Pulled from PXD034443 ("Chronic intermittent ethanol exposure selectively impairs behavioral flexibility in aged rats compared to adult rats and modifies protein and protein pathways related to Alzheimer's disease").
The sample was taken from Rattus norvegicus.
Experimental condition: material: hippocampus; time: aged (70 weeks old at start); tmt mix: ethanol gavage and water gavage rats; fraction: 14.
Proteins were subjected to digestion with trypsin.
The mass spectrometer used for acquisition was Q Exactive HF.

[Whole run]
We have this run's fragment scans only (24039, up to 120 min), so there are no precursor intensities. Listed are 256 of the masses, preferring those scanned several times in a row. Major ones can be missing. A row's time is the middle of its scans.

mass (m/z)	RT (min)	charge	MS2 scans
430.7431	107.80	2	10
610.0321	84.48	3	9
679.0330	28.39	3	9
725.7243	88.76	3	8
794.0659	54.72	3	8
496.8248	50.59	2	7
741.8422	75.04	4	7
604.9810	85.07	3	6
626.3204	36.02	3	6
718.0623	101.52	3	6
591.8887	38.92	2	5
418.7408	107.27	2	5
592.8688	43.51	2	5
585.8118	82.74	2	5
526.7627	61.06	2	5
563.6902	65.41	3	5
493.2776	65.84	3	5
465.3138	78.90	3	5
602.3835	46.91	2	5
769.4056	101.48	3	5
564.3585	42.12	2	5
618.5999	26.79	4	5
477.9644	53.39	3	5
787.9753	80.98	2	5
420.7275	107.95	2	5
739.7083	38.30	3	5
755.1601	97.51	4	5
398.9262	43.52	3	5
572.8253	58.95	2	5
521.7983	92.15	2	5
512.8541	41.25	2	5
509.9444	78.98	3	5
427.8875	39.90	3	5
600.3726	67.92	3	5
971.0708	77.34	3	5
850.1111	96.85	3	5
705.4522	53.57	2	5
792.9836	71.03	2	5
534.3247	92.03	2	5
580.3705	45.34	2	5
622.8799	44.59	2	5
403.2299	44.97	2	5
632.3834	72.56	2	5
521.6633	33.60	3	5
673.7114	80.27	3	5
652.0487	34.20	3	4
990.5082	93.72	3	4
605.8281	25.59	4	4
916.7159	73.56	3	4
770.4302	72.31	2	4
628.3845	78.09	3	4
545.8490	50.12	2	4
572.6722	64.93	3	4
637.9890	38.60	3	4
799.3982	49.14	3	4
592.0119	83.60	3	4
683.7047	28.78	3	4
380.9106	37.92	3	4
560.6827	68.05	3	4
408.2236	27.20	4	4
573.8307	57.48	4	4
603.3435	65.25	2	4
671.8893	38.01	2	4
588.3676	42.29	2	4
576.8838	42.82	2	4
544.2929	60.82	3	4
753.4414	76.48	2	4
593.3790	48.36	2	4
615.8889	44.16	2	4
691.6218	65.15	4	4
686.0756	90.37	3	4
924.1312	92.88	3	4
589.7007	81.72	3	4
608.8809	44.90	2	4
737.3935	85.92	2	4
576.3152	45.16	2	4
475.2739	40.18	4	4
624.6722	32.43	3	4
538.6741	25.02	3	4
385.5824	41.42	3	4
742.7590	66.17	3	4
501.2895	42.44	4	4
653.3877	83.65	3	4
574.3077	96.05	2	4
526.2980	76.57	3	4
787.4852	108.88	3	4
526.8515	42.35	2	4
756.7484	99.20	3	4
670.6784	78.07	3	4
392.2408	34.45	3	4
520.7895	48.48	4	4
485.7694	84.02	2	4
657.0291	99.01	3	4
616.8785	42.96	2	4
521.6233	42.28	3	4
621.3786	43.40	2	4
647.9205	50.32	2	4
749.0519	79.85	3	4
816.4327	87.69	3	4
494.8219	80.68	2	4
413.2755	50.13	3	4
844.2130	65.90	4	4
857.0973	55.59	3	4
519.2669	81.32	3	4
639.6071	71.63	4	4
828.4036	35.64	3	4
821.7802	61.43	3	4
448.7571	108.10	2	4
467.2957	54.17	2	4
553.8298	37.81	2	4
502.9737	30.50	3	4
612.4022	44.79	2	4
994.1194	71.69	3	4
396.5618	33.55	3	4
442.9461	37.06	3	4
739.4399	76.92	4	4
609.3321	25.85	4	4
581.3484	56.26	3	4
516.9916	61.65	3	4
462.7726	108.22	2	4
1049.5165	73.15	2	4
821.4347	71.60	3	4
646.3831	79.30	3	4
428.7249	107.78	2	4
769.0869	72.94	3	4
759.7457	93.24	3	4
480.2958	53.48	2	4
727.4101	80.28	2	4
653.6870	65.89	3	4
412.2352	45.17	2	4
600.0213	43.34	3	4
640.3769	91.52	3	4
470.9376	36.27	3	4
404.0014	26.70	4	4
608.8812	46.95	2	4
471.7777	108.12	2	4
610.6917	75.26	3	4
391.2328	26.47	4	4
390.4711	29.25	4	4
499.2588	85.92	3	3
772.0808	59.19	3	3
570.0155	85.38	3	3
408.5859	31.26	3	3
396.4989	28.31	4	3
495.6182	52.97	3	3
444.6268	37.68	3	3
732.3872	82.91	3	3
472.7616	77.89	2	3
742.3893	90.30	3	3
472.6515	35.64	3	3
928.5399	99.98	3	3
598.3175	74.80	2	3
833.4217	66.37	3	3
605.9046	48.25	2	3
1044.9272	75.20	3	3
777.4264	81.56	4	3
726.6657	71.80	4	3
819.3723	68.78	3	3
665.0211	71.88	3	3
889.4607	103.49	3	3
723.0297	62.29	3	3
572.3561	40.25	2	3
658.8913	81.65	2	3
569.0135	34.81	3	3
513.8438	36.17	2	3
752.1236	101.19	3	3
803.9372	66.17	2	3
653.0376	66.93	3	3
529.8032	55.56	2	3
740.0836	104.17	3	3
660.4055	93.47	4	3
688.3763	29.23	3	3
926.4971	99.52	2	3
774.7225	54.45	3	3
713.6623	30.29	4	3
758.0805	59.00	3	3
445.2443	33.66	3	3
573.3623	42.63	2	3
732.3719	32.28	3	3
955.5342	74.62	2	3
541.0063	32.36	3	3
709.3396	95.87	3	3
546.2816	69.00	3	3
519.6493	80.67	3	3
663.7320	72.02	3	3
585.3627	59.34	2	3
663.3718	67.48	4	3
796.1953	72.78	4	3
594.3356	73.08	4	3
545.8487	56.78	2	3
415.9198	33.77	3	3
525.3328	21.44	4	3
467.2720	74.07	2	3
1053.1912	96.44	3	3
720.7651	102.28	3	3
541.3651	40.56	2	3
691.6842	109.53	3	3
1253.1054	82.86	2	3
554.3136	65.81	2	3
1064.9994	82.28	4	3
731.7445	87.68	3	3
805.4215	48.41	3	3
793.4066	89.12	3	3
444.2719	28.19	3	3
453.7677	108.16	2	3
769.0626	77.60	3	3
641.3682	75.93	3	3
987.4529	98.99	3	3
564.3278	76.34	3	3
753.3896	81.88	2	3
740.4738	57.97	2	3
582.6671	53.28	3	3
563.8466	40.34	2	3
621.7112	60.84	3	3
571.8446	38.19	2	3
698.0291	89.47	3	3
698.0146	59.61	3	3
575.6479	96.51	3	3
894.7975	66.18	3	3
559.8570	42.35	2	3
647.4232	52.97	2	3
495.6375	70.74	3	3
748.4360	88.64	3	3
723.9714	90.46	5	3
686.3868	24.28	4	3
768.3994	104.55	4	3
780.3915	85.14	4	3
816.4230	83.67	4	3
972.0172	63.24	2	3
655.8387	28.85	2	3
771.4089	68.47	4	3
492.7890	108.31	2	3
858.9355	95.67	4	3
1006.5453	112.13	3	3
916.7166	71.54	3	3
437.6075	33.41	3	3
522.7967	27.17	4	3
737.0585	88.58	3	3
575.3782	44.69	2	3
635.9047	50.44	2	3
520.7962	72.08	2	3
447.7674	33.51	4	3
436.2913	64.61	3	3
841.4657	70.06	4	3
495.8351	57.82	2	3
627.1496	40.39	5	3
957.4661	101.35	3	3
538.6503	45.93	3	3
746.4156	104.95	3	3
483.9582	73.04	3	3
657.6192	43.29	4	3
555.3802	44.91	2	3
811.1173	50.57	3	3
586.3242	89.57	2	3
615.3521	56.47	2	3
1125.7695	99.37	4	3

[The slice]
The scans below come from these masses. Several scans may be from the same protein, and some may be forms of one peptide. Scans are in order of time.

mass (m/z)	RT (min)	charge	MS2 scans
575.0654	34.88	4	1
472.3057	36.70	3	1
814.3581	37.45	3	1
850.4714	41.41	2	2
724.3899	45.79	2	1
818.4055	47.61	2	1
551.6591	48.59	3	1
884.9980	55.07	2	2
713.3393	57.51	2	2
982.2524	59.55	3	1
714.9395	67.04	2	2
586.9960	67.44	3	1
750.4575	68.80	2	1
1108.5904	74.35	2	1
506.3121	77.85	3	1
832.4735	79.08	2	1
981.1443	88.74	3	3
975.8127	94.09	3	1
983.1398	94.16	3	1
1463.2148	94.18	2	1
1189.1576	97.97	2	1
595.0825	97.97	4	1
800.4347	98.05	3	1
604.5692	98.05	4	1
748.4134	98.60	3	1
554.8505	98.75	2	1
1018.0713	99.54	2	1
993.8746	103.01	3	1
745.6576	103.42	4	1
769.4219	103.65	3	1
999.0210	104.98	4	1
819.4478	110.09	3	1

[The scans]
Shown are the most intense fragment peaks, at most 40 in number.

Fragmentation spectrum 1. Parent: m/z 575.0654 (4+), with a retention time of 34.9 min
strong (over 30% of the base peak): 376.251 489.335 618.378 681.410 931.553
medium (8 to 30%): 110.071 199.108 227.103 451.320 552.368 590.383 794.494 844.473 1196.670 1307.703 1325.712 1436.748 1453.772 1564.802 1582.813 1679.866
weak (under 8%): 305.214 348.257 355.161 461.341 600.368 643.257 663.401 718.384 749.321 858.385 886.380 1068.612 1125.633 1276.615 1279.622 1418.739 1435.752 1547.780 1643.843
Peak identities:
- y1, 451.320
- y2, 552.368
- y3, 681.410
- y4, 794.494
- y5, 931.553
- y6, 1068.612
- y7, 1125.633
- y8, 1196.670
- y9, 1325.712
- y10, 1453.772
- y11, 1582.813
- y12, 1679.866
- b1, 376.251
- b2, 489.335
- b3, 618.378
- b5, 844.473
- y3-H2O, 663.401
- y9-H2O, 1307.703
- y10-H2O, 1435.752
- y10-NH3, 1436.748
- y10-H2O²⁺, 718.384
- y11-H2O, 1564.802
- b3-H2O, 600.368
- a1, 348.257
- a2, 461.341
- a3, 590.383
- internal EP-CO, 199.108
- internal EP, 227.103
- internal PEQ, 355.161
- imm(H), 110.071
- whole tag, 305.214
Match: (tmtpro)-ALEPEQEAGHHIETK(tmtpro)
Match probability: 0.99
Competing matches: none
Source protein: Cell growth regulator with EF hand domain protein 1 (Cgref1, P97586)

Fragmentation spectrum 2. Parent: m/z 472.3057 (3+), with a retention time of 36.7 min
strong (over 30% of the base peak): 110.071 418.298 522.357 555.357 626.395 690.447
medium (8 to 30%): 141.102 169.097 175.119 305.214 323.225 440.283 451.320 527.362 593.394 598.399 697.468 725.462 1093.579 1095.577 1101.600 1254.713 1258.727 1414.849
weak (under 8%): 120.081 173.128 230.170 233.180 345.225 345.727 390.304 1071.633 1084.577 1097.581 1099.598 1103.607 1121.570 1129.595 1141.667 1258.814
Peak identities:
- y1, 451.320
- y2, 522.357
- y3, 593.394
- y4, 690.447
- y4²⁺, 345.727
- b1, 418.298
- b2, 555.357
- b3, 626.395
- b4, 725.462
- a1, 390.304
- a2, 527.362
- a3, 598.399
- a4, 697.468
- internal PA-CO, 141.102
- internal PA, 169.097
- imm(H), 110.071
- whole tag, 305.214
Match: (tmtpro)-LHAVPAAK(tmtpro)
Match probability: 0.99
Competing matches: none
Source protein: receptor protein-tyrosine kinase (rCG_43058, A6IW16)

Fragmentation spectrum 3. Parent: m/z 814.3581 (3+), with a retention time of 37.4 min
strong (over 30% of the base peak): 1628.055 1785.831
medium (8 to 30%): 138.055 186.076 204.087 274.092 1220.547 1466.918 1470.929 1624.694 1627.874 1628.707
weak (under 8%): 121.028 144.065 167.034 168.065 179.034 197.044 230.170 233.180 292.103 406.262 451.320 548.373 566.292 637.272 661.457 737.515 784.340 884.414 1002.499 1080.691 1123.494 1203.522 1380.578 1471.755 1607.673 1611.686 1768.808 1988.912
Peak identities: nothing assigned
Match: not identified

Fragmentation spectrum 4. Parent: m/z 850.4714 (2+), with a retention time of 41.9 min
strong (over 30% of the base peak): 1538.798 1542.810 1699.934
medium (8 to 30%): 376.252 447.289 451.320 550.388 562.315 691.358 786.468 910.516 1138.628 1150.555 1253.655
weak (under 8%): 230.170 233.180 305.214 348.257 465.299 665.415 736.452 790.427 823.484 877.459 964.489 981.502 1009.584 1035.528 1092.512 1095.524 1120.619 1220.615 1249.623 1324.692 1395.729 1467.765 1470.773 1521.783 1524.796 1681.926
Peak identities:
- y1, 451.320
- y2, 550.388
- y3, 665.415
- y4, 736.452
- y5, 823.484
- y6, 910.516
- y7, 1009.584
- y8, 1138.628
- y9, 1253.655
- y10, 1324.692
- b1, 376.252
- b2, 447.289
- b3, 562.315
- b4, 691.358
- b5, 790.427
- b6, 877.459
- b7, 964.489
- b8, 1035.528
- b9, 1150.555
- b10, 1249.623
- y8-H2O, 1120.619
- a1, 348.257
- precursor, 1699.934
- whole tag, 305.214
Match: (tmtpro)-AAN(deam)EVSSADVK(tmtpro)
Match probability: 0.99
Competing matches: none
Source protein: Limbic system-associated membrane protein (Lsamp, Q62813)

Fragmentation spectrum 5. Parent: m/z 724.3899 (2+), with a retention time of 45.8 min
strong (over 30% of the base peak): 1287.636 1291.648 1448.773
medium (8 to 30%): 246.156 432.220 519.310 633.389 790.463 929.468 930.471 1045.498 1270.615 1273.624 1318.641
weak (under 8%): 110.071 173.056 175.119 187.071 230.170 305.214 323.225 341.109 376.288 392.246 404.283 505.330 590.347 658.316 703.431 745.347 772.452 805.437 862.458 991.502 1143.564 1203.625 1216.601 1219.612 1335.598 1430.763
Peak identities:
- y1, 175.119
- y2, 246.156
- y4, 432.220
- y6, 658.316
- y7, 745.347
- y9, 929.468
- b1, 404.283
- b2, 519.310
- b3, 590.347
- b4, 703.431
- b5, 790.463
- b5-H2O, 772.452
- a1, 376.288
- whole tag, 305.214
Match: (tmtpro)-VDALSPEGEAR
Match probability: 0.99
Competing matches: none
Source protein: Cell growth regulator with EF hand domain protein 1 (Cgref1, P97586)

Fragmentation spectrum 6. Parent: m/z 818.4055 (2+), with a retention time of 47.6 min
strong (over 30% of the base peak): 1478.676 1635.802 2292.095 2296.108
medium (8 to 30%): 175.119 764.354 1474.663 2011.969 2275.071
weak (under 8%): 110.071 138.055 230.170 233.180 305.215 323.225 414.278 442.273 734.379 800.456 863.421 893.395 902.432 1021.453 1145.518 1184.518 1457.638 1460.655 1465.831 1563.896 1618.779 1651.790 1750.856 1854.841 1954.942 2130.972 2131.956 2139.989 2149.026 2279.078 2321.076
Peak identities:
- y1, 175.119
- y7, 902.432
- y9, 1145.518
- b3, 734.379
- b4, 863.421
- precursor, 1635.802
- whole tag, 305.215
Match: (tmtpro)-WQDELNEQNR
Match probability: 0.90
Competing matches: none
Source protein: Cytosolic endo-beta-N-acetylglucosaminidase (Engase, A6HL61)

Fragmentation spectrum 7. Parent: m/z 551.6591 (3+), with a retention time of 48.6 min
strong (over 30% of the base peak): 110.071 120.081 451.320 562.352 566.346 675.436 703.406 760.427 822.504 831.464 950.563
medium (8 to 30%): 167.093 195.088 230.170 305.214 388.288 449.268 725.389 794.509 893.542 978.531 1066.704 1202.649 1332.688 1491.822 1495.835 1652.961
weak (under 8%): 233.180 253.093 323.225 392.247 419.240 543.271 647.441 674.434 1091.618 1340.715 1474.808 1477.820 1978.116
Peak identities:
- y1, 451.320
- y2, 566.346
- y3, 703.406
- y4, 760.427
- y5, 831.464
- y6, 978.531
- y7, 1091.618
- b1, 392.247
- b2, 449.268
- b3, 562.352
- b4, 675.436
- b5, 822.504
- b6, 893.542
- b7, 950.563
- b9, 1202.649
- a4, 647.441
- a5, 794.509
- precursor, 1652.961
- internal GH-CO, 167.093
- internal GH, 195.088
- internal HD, 253.093
- imm(H), 110.071
- imm(F), 120.081
- whole tag, 305.214
Match: (tmtpro)-SGIIFAGHDK(tmtpro)
Match probability: 0.99
Competing matches: none
Source protein: Limbic system-associated membrane protein (Lsamp, Q62813)

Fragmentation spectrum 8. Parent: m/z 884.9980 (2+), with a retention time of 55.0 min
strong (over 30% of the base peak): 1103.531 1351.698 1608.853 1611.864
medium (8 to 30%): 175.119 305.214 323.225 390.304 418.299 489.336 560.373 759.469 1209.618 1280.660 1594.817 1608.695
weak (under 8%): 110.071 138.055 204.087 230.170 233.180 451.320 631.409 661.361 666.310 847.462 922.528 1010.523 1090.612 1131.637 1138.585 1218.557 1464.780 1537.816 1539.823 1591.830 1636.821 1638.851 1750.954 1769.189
Peak identities:
- y1, 175.119
- y7, 661.361
- y9, 847.462
- y10, 1010.523
- y11, 1138.585
- y12, 1209.618
- y13, 1280.660
- y14, 1351.698
- b1, 418.299
- b2, 489.336
- b3, 560.373
- b4, 631.409
- b5, 759.469
- b6, 922.528
- b8-H2O, 1090.612
- a1, 390.304
- whole tag, 305.214
Match: (tmtpro)-IAAAQYSVTGSAVAR
Match probability: 0.99
Competing matches: none
Source protein: Clathrin coat assembly protein AP180 (Snap91, Q05140)

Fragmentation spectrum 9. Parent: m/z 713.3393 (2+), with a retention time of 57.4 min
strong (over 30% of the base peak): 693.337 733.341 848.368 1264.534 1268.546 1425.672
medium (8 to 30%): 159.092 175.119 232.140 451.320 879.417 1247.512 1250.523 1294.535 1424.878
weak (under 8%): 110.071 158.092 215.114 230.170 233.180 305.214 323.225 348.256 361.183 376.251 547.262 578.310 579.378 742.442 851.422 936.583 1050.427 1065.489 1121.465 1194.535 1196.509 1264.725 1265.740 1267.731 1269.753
Peak identities:
- y1, 175.119
- y2, 232.140
- y3, 361.183
- y4, 547.262
- y5, 733.341
- y6, 848.368
- y8, 1050.427
- b1, 376.251
- b3, 578.310
- b4, 693.337
- b5, 879.417
- b6, 1065.489
- b7, 1194.535
- y1-NH3, 158.092
- y2-NH3, 215.114
- a1, 348.256
- a5, 851.422
- precursor, 1425.672
- imm(W), 159.092
- whole tag, 305.214
Match: (tmtpro)-ASDDWWEGR
Match probability: 0.99
Competing matches: none
Source protein: SLIT-ROBO Rho GTPase-activating protein 2 (Srgap2, D4A208)

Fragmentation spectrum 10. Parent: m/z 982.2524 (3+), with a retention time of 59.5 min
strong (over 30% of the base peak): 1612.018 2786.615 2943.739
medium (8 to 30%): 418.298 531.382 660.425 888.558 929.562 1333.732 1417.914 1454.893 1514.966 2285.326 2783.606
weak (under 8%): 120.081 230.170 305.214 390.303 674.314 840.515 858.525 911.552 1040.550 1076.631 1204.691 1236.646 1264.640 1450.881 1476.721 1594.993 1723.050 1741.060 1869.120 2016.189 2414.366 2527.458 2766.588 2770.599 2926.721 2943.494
Peak identities:
- y5, 888.558
- y7, 1417.914
- y8, 1514.966
- y9, 1612.018
- y10, 1741.060
- y11, 1869.120
- y12, 2016.189
- y15, 2285.326
- y16, 2414.366
- y17, 2527.458
- b1, 418.298
- b2, 531.382
- b3, 660.425
- b5, 858.525
- b6, 929.562
- b7, 1076.631
- b8, 1204.691
- b9, 1333.732
- y9-NH3, 1594.993
- y10-H2O, 1723.050
- b5-H2O, 840.515
- b6-H2O, 911.552
- a1, 390.303
- internal PTAFQE, 674.314
- imm(F), 120.081
- whole tag, 305.214
Match: (tmtpro)-ILEPTAFQEPPPK(tmtpro)PSRPK(tmtpro)
Match probability: 0.99
Competing matches: none
Source protein: Protein-tyrosine kinase 2-beta (Ptk2b, P70600)

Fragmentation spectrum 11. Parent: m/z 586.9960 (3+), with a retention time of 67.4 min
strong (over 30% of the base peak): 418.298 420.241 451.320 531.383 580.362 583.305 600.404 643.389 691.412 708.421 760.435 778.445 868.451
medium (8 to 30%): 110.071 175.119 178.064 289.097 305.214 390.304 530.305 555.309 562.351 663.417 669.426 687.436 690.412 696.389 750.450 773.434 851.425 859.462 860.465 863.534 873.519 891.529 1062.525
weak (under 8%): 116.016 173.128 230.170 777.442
Peak identities:
- y1, 451.320
- y2, 580.362
- y3, 708.421
- y4, 868.451
- b1, 418.298
- b2, 531.383
- b3, 691.412
- b4, 778.445
- b5, 891.529
- y2-H2O, 562.351
- y3-H2O, 690.412
- y4-NH3, 851.425
- b4-H2O, 760.435
- b5-H2O, 873.519
- a1, 390.304
- a3, 663.417
- a4, 750.450
- a5, 863.534
- internal C(cam)Q, 289.097
- whole tag, 305.214
Match: (tmtpro)-LLC(cam)SIC(cam)QEK(tmtpro)
Match probability: 0.99
Competing matches: none
Source protein: Similar to human chromosome 19 open reading frame 12 (C1h19orf12, D3ZWS2)

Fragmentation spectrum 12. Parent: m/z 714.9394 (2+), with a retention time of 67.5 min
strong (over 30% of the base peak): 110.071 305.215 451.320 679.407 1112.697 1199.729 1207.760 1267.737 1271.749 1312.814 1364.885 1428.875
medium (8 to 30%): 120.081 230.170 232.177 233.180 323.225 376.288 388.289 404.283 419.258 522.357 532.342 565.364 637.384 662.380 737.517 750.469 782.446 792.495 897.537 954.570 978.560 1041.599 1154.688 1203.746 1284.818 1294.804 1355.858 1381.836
Peak identities:
- y1, 451.320
- y3, 637.384
- y4, 750.469
- y5, 897.537
- b1, 419.258
- b2, 532.342
- b3, 679.407
- b4, 792.495
- b6, 978.560
- b3-NH3, 662.380
- precursor, 1428.875
- imm(F), 120.081
- whole tag, 305.215
Match: (tmtpro)-NIFLGEK(tmtpro)
Match probability: 0.98
Competing matches: none
Source protein: E3 ubiquitin-protein ligase pellino homolog (Peli2, A0A8I5YCN0)

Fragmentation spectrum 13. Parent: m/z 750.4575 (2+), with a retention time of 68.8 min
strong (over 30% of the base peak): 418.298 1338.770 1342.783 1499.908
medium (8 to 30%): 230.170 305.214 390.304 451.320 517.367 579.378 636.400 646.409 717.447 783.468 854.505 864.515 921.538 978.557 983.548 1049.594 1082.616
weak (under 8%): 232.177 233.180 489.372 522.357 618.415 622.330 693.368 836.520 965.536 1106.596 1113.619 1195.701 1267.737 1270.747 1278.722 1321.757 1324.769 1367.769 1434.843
Peak identities:
- y1, 451.320
- y2, 522.357
- y3, 579.378
- y4, 636.400
- y5, 783.468
- y6, 854.505
- y7, 983.548
- y8, 1082.616
- b1, 418.298
- b2, 517.367
- b3, 646.409
- b4, 717.447
- b5, 864.515
- b6, 921.538
- b7, 978.557
- b8, 1049.594
- y7-H2O, 965.536
- a1, 390.304
- a2, 489.372
- a3, 618.415
- a5, 836.520
- precursor, 1499.908
- whole tag, 305.214
Match: (tmtpro)-LVEAFGGAK(tmtpro)
Match probability: 0.99
Competing matches: none
Source protein: Neuronal pentraxin receptor (Nptxr, O35764)

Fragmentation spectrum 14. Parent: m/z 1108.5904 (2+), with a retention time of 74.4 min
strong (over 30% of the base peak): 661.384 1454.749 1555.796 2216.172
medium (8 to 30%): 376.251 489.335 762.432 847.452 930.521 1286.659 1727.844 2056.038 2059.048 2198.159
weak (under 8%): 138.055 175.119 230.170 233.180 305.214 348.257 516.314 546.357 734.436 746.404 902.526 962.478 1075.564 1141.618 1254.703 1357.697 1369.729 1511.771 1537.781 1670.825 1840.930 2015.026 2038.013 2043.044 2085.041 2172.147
Peak identities:
- y1, 175.119
- y4, 516.314
- y6, 746.404
- y7, 847.452
- y8, 962.478
- y9, 1075.564
- y11, 1286.659
- y12, 1357.697
- y13, 1454.749
- y14, 1555.796
- y15, 1670.825
- y16, 1727.844
- y17, 1840.930
- b1, 376.251
- b2, 489.335
- b3, 546.357
- b4, 661.384
- b5, 762.432
- b7, 930.521
- b9, 1141.618
- b10, 1254.703
- b11, 1369.729
- y14-H2O, 1537.781
- a1, 348.257
- a5, 734.436
- a7, 902.526
- precursor, 2216.172
- whole tag, 305.214
Match: (tmtpro)-ALGDTPAPNIDTTELVER
Match probability: 0.99
Competing matches: none
Source protein: Aminopeptidase N (Anpep, P15684)

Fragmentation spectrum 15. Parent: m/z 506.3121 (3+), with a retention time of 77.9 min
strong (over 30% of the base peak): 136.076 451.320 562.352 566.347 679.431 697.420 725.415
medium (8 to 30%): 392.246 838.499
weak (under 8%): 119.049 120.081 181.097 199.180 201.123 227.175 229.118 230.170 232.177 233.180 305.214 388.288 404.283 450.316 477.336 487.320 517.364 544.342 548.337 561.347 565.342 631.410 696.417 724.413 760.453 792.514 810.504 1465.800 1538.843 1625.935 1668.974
Peak identities:
- y1, 451.320
- y2, 566.347
- y3, 679.431
- y4, 792.514
- b3, 725.415
- b4, 838.499
- y2-H2O, 548.337
- a3, 697.420
- a4, 810.504
- internal LL-CO, 199.180
- internal SL, 201.123
- internal LL, 227.175
- internal LD, 229.118
- imm(Y), 136.076
- whole tag, 305.214
Match: (ac)-YK(tmtpro)SLLDK(tmtpro)
Match probability: 0.99
Competing matches: none
Source protein: Lysine-specific demethylase 3A (Kdm3a, Q63679)

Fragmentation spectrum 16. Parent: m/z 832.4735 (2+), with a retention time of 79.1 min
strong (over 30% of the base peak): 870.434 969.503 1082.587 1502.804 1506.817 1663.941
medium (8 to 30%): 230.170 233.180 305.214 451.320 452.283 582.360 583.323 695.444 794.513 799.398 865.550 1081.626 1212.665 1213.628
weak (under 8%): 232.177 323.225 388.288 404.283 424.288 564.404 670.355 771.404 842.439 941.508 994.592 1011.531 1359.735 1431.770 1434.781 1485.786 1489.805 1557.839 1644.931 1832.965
Peak identities:
- y1, 451.320
- y2, 582.360
- y3, 695.444
- y4, 794.513
- y5, 865.550
- y6, 994.592
- y7, 1081.626
- y8, 1212.665
- b1, 452.283
- b2, 583.323
- b3, 670.355
- b4, 799.398
- b5, 870.434
- b6, 969.503
- b7, 1082.587
- b8, 1213.628
- a1, 424.288
- a4, 771.404
- a5, 842.439
- a6, 941.508
- precursor, 1663.941
- whole tag, 305.214
Match: (tmtpro)-FMSEAVIMK(tmtpro)
Match probability: 0.99
Competing matches: none
Source protein: Protein-tyrosine kinase 2-beta (Ptk2b, P70600)

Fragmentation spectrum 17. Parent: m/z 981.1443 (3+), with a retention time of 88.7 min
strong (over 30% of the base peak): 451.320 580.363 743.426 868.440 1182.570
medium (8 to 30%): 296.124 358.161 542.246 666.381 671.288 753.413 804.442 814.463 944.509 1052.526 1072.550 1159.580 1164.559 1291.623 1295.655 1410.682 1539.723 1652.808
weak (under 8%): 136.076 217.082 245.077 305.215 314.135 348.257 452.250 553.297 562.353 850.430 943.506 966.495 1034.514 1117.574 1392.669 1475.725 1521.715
Peak identities:
- y1, 451.320
- y2, 580.363
- y3, 743.426
- y4, 814.463
- y5, 943.506
- y6, 1072.550
- y7, 1159.580
- b1, 452.250
- b2, 553.297
- b3, 666.381
- b4, 753.413
- b5, 868.440
- b7, 1052.526
- y2-H2O, 562.353
- b5-CH4SO, 804.442
- b5-H2O, 850.430
- b7-H2O, 1034.514
- b8-CH4SO, 1117.574
- internal SE, 217.082
- internal DE, 245.077
- internal PSE-H2O, 296.124
- internal PSE, 314.135
- internal ELD, 358.161
- internal PSELD, 542.246
- internal PSELDE, 671.288
- imm(Y), 136.076
- whole tag, 305.215
Match: (tmtpro)-M(ox)TLSDPSELDELMSEEAYEK(tmtpro)
Match probability: 0.99
Competing matches: none
Source protein: Glycine cleavage system H protein, mitochondrial (Gcsh, Q5I0P2)

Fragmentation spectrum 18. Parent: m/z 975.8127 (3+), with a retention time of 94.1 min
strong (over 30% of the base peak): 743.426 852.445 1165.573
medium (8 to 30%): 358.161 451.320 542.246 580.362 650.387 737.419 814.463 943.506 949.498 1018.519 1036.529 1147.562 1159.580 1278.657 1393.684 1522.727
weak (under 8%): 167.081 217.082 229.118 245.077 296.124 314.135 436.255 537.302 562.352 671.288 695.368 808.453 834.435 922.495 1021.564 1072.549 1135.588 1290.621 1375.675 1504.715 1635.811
Relative to scan 17, the neutral mass is about 15.99 Da lighter. Recurring here: scan 17's y1, y2, y3, y4, y5, y6 and y7. Moved by the same mass: scan 17's b1 to 436.255, b2 to 537.302, b3 to 650.387, b4 to 737.419, b5 to 852.445.
Peak identities:
- y1, 451.320
- y2, 580.362
- y3, 743.426
- y4, 814.463
- y5, 943.506
- y6, 1072.549
- y7, 1159.580
- y8, 1290.621
- b1, 436.255
- b2, 537.302
- b3, 650.387
- b4, 737.419
- b5, 852.445
- b6, 949.498
- b7, 1036.529
- b8, 1165.573
- b9, 1278.657
- b10, 1393.684
- b11, 1522.727
- b12, 1635.811
- y2-H2O, 562.352
- b5-H2O, 834.435
- b7-H2O, 1018.519
- b8-H2O, 1147.562
- b10-H2O, 1375.675
- b11-H2O, 1504.715
- internal SE, 217.082
- internal LD, 229.118
- internal DE, 245.077
- internal PSE-H2O, 296.124
- internal PSE, 314.135
- internal ELD, 358.161
- internal PSELD, 542.246
- internal PSELDE, 671.288
Match: (tmtpro)-MTLSDPSELDELMSEEAYEK(tmtpro)
Match probability: 0.99
Competing matches: none
Source protein: Glycine cleavage system H protein, mitochondrial (Gcsh, Q5I0P2)

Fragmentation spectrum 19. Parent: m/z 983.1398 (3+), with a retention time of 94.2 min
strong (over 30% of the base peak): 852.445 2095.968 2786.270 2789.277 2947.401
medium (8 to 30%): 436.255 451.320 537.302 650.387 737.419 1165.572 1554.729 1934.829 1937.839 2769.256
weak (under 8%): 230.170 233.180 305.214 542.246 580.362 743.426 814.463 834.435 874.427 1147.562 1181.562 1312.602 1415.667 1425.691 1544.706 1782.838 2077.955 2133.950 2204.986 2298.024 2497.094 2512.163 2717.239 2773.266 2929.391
Peak identities: nothing assigned
Match: unidentified

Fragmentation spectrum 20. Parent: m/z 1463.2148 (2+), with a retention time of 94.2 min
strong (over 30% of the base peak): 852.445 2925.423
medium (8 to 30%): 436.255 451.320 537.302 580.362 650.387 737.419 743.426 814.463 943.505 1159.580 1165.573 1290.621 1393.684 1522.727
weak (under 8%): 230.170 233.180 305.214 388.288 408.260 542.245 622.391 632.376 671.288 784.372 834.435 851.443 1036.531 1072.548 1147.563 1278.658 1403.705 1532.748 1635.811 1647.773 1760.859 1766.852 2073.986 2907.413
The same neutral mass as scan 18, at another charge and at about the same time. Recurring here: scan 18's y1, y2, y3, y4, y5, y6, y7 and y8.
Peak identities:
- y1, 451.320
- y2, 580.362
- y3, 743.426
- y4, 814.463
- y5, 943.505
- y6, 1072.548
- y7, 1159.580
- y8, 1290.621
- y9, 1403.705
- y10, 1532.748
- y11, 1647.773
- y12, 1760.859
- y15, 2073.986
- b1, 436.255
- b2, 537.302
- b3, 650.387
- b4, 737.419
- b5, 852.445
- b7, 1036.531
- b8, 1165.573
- b9, 1278.658
- b10, 1393.684
- b11, 1522.727
- b12, 1635.811
- b13, 1766.852
- b3-H2O, 632.376
- b5-H2O, 834.435
- b8-H2O, 1147.563
- a1, 408.260
- a3, 622.391
- precursor, 2925.423
- internal PSELD, 542.245
- internal PSELDE, 671.288
- whole tag, 305.214
Match: (tmtpro)-MTLSDPSELDELMSEEAYEK(tmtpro)
Match probability: 0.99
Competing matches: none
Source protein: Glycine cleavage system H protein, mitochondrial (Gcsh, Q5I0P2)

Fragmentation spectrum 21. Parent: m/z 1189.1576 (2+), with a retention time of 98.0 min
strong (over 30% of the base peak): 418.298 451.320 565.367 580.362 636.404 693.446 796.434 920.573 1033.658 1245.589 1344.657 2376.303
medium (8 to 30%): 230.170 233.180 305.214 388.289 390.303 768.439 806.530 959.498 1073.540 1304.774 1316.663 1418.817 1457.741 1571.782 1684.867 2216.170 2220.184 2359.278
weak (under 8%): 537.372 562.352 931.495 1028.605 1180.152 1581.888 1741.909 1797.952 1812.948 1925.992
Peak identities:
- y1, 451.320
- y2, 580.362
- y3, 693.446
- y4, 806.530
- y5, 920.573
- y6, 1033.658
- y9, 1304.774
- y10, 1418.817
- y11, 1581.888
- y12, 1741.909
- y13, 1812.948
- b1, 418.298
- b2, 565.367
- b3, 636.404
- b4, 796.434
- b5, 959.498
- b6, 1073.540
- b8, 1245.589
- b9, 1344.657
- b10, 1457.741
- b11, 1571.782
- b12, 1684.867
- b13, 1797.952
- y2-H2O, 562.352
- a1, 390.303
- a2, 537.372
- a4, 768.439
- a9, 1316.663
- precursor-H2O²⁺, 1180.152
- whole tag, 305.214
Match: (tmtpro)-LFAC(cam)YNDGVINLLEK(tmtpro)
Match probability: 0.99
Competing matches: none
Source protein: Clathrin coat assembly protein AP180 (Snap91, Q05140)

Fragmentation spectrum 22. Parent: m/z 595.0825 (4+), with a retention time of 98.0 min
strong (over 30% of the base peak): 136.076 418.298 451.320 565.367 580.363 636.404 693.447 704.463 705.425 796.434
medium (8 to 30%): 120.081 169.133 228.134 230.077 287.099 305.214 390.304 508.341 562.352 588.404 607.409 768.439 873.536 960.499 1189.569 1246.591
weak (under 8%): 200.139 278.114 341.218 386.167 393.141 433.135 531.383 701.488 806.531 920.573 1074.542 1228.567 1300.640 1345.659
Same neutral mass as scan 21, in a different charge state and at about the same time. The peaks in common include that scan's b2, b3, b4, y1, y2, y3, y4 and y5.
Peak identities:
- y1, 451.320
- y2, 580.363
- y3, 693.447
- y4, 806.531
- y5, 920.573
- b1, 418.298
- b2, 565.367
- b3, 636.404
- b4, 796.434
- y2-H2O, 562.352
- b8-NH3, 1228.567
- a1, 390.304
- a4, 768.439
- internal IN-CO, 200.139
- internal IN, 228.134
- internal ND, 230.077
- internal YN, 278.114
- internal NDG, 287.099
- internal INL, 341.218
- internal NDGV, 386.167
- internal YND, 393.141
- imm(F), 120.081
- imm(Y), 136.076
- whole tag, 305.214
Match: (tmtpro)-LFAC(cam)YNDGVINLLEK(tmtpro)
Match probability: 0.99
Competing matches: none
Source protein: Clathrin coat assembly protein AP180 (Snap91, Q05140)

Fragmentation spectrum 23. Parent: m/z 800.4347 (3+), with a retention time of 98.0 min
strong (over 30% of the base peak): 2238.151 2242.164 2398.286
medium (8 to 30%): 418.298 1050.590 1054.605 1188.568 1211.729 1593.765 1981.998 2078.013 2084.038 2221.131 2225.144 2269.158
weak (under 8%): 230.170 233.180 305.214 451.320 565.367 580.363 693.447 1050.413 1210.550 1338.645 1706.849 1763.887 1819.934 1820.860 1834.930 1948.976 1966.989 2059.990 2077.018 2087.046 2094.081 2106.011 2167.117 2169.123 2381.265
Relative to scan 22, the neutral mass is about 21.98 Da heavier. Shared peaks include scan 22's b1, b2, y1, y2 and y3.
Peak identities:
- y1, 451.320
- y2, 580.363
- y3, 693.447
- y12, 1763.887
- y13, 1834.930
- y14, 1981.998
- b1, 418.298
- b2, 565.367
- b7, 1210.550
- b11, 1593.765
- b12, 1706.849
- b13, 1819.934
- b14, 1948.976
- whole tag, 305.214
Match: (tmtpro)-LFAC(cam)YNDGVINLLEK(tmtpro) and a sodium ion in place of a proton (+21.982 Da), position not fixed by the fragments
Match probability: 0.90
Competing matches: none
Source protein: Clathrin coat assembly protein AP180 (Snap91, Q05140)

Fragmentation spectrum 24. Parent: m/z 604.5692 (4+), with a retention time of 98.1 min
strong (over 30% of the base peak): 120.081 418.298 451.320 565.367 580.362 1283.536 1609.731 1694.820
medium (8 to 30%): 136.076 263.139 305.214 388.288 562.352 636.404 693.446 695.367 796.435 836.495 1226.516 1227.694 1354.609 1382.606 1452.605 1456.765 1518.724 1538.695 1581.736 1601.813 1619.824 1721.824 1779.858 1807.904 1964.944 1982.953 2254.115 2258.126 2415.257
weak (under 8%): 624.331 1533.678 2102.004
Compared with scan 22, this peptide measures about 37.95 Da heavier. The peaks in common include scan 22's b1, b2, b3, b4, y1, y2 and y3.
Peak identities:
- y1, 451.320
- y2, 580.362
- y3, 693.446
- y10, 1456.765
- y11, 1619.824
- y12, 1779.858
- b1, 418.298
- b2, 565.367
- b3, 636.404
- b4, 796.435
- b7, 1226.516
- b8, 1283.536
- b9, 1382.606
- b11, 1609.731
- b14, 1964.944
- y2-H2O, 562.352
- y11-H2O, 1601.813
- a9, 1354.609
- a11, 1581.736
- precursor, 2415.257
- imm(F), 120.081
- imm(Y), 136.076
- whole tag, 305.214
Match: (tmtpro)-LFAC(cam)YNDGVINLLEK(tmtpro) and a calcium ion in place of two protons (+37.947 Da), position not fixed by the fragments
Match probability: 0.90
Competing matches: none
Source protein: Clathrin coat assembly protein AP180 (Snap91, Q05140)

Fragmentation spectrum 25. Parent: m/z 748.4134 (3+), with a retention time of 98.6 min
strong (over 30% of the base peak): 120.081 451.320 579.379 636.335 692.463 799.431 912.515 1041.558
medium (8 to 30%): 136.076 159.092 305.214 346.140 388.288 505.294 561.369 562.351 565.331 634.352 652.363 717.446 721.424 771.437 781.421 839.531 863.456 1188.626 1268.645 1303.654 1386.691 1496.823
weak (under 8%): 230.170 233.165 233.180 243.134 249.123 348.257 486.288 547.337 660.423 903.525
Peak identities:
- y1, 451.320
- y2, 579.379
- y3, 692.463
- y4, 839.531
- b2, 565.331
- b3, 652.363
- b4, 799.431
- b5, 912.515
- b6, 1041.558
- b7, 1188.626
- b8, 1303.654
- y2-H2O, 561.369
- y2-NH3, 562.351
- b3-H2O, 634.352
- b4-H2O, 781.421
- b9-H2O, 1386.691
- a4, 771.437
- internal IE, 243.134
- internal TF, 249.123
- imm(F), 120.081
- imm(Y), 136.076
- whole tag, 305.214
Match: (tmtpro)-PYSFIEFDTFIQK(tmtpro)
Match probability: 0.99
Competing matches: none
Source protein: Vesicle-trafficking protein SEC22b (Sec22b, Q4KM74)

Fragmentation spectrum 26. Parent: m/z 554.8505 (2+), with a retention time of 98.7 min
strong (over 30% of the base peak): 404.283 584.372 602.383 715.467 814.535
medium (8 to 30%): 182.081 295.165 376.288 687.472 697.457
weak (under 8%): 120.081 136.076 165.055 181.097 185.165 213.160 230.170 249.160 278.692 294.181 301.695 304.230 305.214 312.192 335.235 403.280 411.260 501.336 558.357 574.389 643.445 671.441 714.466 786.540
Peak identities:
- y1, 182.081
- y2, 295.165
- b1, 404.283
- b2, 501.336
- b3, 602.383
- b4, 715.467
- b5, 814.535
- b3-H2O, 584.372
- b4-H2O, 697.457
- a1, 376.288
- a3, 574.389
- a4, 687.472
- a5, 786.540
- internal LV-CO, 185.165
- internal LV, 213.160
- internal PTL-H2O, 294.181
- internal PTL, 312.192
- internal PTLV, 411.260
- imm(Y), 136.076
- whole tag, 305.214
Match: (tmtpro)-VPTLVLY
Match probability: 0.99
Competing matches: none
Source protein: Protein-tyrosine kinase 2-beta (Ptk2b, P70600)

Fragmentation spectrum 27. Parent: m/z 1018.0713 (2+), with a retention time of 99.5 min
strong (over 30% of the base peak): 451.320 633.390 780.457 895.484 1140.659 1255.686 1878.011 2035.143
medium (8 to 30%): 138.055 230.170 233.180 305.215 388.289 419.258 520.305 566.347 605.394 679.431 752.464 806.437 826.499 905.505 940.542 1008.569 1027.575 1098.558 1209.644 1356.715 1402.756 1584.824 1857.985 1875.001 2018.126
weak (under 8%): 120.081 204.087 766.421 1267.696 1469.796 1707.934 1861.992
Peak identities:
- y1, 451.320
- y2, 566.347
- y3, 679.431
- y4, 826.499
- y5, 940.542
- y6, 1027.575
- y7, 1140.659
- y8, 1255.686
- y9, 1402.756
- b1, 419.258
- b2, 520.305
- b3, 633.390
- b4, 780.457
- b5, 895.484
- b6, 1008.569
- b8, 1209.644
- b9, 1356.715
- b10, 1469.796
- b11, 1584.824
- a3, 605.394
- a4, 752.464
- precursor, 2035.143
- imm(F), 120.081
- whole tag, 305.215
Match: (tmtpro)-NTLFN(deam)LSNFLDK(tmtpro)
Match probability: 0.99
Competing matches: none
Source protein: Clathrin coat assembly protein AP180 (Snap91, Q05140) (or a close relative)

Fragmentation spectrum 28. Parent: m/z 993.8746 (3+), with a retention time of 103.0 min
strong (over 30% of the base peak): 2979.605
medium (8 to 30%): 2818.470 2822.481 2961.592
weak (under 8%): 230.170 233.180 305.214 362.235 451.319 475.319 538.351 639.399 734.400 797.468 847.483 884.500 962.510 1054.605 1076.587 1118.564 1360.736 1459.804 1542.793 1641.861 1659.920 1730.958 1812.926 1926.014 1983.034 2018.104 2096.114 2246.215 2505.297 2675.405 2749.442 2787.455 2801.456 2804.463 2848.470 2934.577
Peak identities: nothing assigned
Match: no reliable match

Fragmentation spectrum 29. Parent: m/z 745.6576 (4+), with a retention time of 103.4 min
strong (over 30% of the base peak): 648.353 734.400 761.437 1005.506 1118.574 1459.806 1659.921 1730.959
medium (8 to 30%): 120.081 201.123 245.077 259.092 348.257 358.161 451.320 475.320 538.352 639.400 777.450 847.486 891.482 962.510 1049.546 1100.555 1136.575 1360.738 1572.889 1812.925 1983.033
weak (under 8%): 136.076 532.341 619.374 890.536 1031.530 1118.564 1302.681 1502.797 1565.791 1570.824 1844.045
Peak identities: nothing assigned
Match: no reliable match

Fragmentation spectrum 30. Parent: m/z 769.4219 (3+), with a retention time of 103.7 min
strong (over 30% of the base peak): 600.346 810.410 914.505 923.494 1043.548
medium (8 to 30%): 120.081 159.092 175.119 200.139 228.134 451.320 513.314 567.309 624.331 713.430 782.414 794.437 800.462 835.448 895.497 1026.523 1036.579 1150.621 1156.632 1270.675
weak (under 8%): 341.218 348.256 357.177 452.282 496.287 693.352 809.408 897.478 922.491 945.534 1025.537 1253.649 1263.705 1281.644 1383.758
Peak identities:
- y1, 175.119
- y5, 513.314
- y6, 600.346
- y7, 713.430
- y8, 800.462
- y9, 914.505
- y10, 1043.548
- y11, 1156.632
- y12, 1270.675
- y13, 1383.758
- b1, 452.282
- b2, 567.309
- b3, 624.331
- b4, 810.410
- b5, 923.494
- b6, 1036.579
- b7, 1150.621
- b8, 1263.705
- y5-NH3, 496.287
- y9-NH3, 897.478
- y10-H2O, 1025.537
- y10-NH3, 1026.523
- y12-NH3, 1253.649
- a4, 782.414
- a5, 895.497
- internal IN-CO, 200.139
- internal IN, 228.134
- internal LIN, 341.218
- internal NIE, 357.177
- imm(F), 120.081
- imm(W), 159.092
Match: (tmtpro)-FDGWLINIENSLSPAAVR
Match probability: 0.99
Competing matches: none
Source protein: Cytosolic endo-beta-N-acetylglucosaminidase (Engase, A6HL61)

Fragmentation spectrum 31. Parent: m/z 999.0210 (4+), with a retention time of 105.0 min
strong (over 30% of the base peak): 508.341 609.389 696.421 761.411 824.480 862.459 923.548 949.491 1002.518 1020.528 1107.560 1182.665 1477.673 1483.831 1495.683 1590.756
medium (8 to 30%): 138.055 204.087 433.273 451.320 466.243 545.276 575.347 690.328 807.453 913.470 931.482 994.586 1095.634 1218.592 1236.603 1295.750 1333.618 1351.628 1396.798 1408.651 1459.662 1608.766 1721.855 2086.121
Peak identities:
- y1, 451.320
- y2, 508.341
- y3, 609.389
- y4, 696.421
- y5, 824.480
- y6, 923.548
- y7, 994.586
- y8, 1095.634
- y9, 1182.665
- y10, 1295.750
- y11, 1396.798
- y12, 1483.831
- y18, 2086.121
- b1, 433.273
- b3, 575.347
- b5, 761.411
- b6, 862.459
- b7, 949.491
- b8, 1020.528
- b9, 1107.560
- b10, 1236.603
- b11, 1351.628
- b12, 1408.651
- b13, 1495.683
- b14, 1608.766
- b15, 1721.855
- y5-NH3, 807.453
- b7-H2O, 931.482
- b8-H2O, 1002.518
- b10-H2O, 1218.592
- b11-H2O, 1333.618
- b13-H2O, 1477.673
- b14-H2O, 1590.756
Match: (tmtpro)-QAAGETSASEN(deam)GSLLVSGPFGMLSTISTAVQSTGK(tmtpro)
Match probability: 0.98
Competing matches: none
Source protein: Family with sequence similarity 114, member A2 (Fam114a2, A0ABK0LAK6)

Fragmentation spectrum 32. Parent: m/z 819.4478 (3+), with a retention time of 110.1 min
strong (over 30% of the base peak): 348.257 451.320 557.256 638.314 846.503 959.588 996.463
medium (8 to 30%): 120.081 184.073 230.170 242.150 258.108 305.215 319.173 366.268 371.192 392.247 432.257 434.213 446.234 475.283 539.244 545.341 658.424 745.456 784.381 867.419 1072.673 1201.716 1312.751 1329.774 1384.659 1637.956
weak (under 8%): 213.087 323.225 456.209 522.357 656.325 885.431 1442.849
Peak identities:
- y3, 319.173
- y4, 432.257
- y5, 545.341
- y6, 658.424
- y7, 745.456
- y8, 846.503
- y9, 959.588
- y10, 1072.673
- y11, 1201.716
- y12, 1329.774
- y13, 1442.849
- b1, 456.209
- b2, 557.256
- b3, 656.325
- b4, 784.381
- b5, 885.431
- b9, 1384.659
- y12-NH3, 1312.751
- b2-H2O, 539.244
- b3-H2O, 638.314
- b5-H2O, 867.419
- b6-H2O, 996.463
- internal IQ, 242.150
- internal QE, 258.108
- internal EIQ, 371.192
- whole tag, 305.215
Match: (tmtpro)-C(triox)TVQTEIQEIITSILLSGR
Match probability: 0.90
Competing matches: none
Source protein: Protein-tyrosine kinase 2-beta (Ptk2b, P70600)

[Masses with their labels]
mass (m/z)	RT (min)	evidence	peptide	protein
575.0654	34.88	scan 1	(tmtpro)-ALEPEQEAGHHIETK(tmtpro)	Cgref1
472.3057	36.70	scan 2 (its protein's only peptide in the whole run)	(tmtpro)-LHAVPAAK(tmtpro)	receptor protein-tyrosine kinase (A6IW16) (rests on one peptide)
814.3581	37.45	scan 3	unknown	-
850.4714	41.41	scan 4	(tmtpro)-AAN(deam)EVSSADVK(tmtpro)	Lsamp
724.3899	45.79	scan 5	(tmtpro)-VDALSPEGEAR	Cgref1
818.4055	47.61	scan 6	(tmtpro)-WQDELNEQNR	Engase
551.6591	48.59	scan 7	(tmtpro)-SGIIFAGHDK(tmtpro)	Lsamp
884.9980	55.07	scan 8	(tmtpro)-IAAAQYSVTGSAVAR	Snap91
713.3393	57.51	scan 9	(tmtpro)-ASDDWWEGR	Srgap2
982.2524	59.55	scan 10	(tmtpro)-ILEPTAFQEPPPK(tmtpro)PSRPK(tmtpro)	Ptk2b
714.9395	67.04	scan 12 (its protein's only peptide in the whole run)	(tmtpro)-NIFLGEK(tmtpro)	Peli2 (rests on one peptide)
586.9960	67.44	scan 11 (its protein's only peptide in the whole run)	(tmtpro)-LLC(cam)SIC(cam)QEK(tmtpro)	C1h19orf12 (rests on one peptide)
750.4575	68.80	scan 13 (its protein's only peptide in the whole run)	(tmtpro)-LVEAFGGAK(tmtpro)	Nptxr (rests on one peptide)
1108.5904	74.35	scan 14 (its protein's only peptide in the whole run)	(tmtpro)-ALGDTPAPNIDTTELVER	Anpep (rests on one peptide)
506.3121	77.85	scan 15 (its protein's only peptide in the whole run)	(ac)-YK(tmtpro)SLLDK(tmtpro)	Kdm3a (rests on one peptide)
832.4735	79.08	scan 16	(tmtpro)-FMSEAVIMK(tmtpro)	Ptk2b
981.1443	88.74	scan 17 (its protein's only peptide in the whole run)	(tmtpro)-M(ox)TLSDPSELDELMSEEAYEK(tmtpro)	Gcsh (rests on one peptide)
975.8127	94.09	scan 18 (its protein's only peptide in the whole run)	(tmtpro)-MTLSDPSELDELMSEEAYEK(tmtpro)	Gcsh (rests on one peptide)
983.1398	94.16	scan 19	unknown	-
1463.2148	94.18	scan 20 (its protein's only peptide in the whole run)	(tmtpro)-MTLSDPSELDELMSEEAYEK(tmtpro)	Gcsh (rests on one peptide)
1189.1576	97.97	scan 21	(tmtpro)-LFAC(cam)YNDGVINLLEK(tmtpro)	Snap91
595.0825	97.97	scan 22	(tmtpro)-LFAC(cam)YNDGVINLLEK(tmtpro)	Snap91
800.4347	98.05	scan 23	(tmtpro)-LFAC(cam)YNDGVINLLEK(tmtpro) and a sodium ion in place of a proton (+21.982 Da), position not fixed by the fragments	Snap91
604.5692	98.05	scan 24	(tmtpro)-LFAC(cam)YNDGVINLLEK(tmtpro) plus a calcium ion in place of two protons (+37.947 Da), site not determined	Snap91
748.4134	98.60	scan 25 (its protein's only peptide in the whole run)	(tmtpro)-PYSFIEFDTFIQK(tmtpro)	Sec22b (rests on one peptide)
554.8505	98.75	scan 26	(tmtpro)-VPTLVLY	Ptk2b
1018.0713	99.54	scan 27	(tmtpro)-NTLFN(deam)LSNFLDK(tmtpro)	Snap91 (or a close relative)
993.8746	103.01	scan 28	unknown	-
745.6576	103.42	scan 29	unknown	-
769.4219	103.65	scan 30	(tmtpro)-FDGWLINIENSLSPAAVR	Engase
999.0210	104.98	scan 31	(tmtpro)-QAAGETSASEN(deam)GSLLVSGPFGMLSTISTAVQSTGK(tmtpro)	Fam114a2
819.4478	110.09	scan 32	(tmtpro)-C(triox)TVQTEIQEIITSILLSGR	Ptk2b

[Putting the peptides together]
- Scans 1 and 5: 2 peptides of Cell growth regulator with EF hand domain protein 1 (Cgref1, P97586). These scans cover residues 198-223 of its 281 residues.
- Scans 4 and 7: 2 peptides of Limbic system-associated membrane protein (Lsamp, Q62813). These scans cover residues 68-77 and 199-209 of its 338 residues.
- Scans 6 and 30: 2 peptides of Cytosolic endo-beta-N-acetylglucosaminidase (Engase, A6HL61). These scans cover residues 219-236 and 272-281 of its 732 residues.
- Scans 8, 21, 22, 23, 24 and 27: 3 peptides of Clathrin coat assembly protein AP180 (Snap91, Q05140). These scans cover residues 10-24, 101-112 and 207-221 of its 915 residues. 1 of the peptides could also come from a close relative.
- Scans 10, 16, 26 and 32: 4 peptides of Protein-tyrosine kinase 2-beta (Ptk2b, P70600). These scans cover residues 61-79, 471-479, 523-529 and 704-721 of its 1009 residues.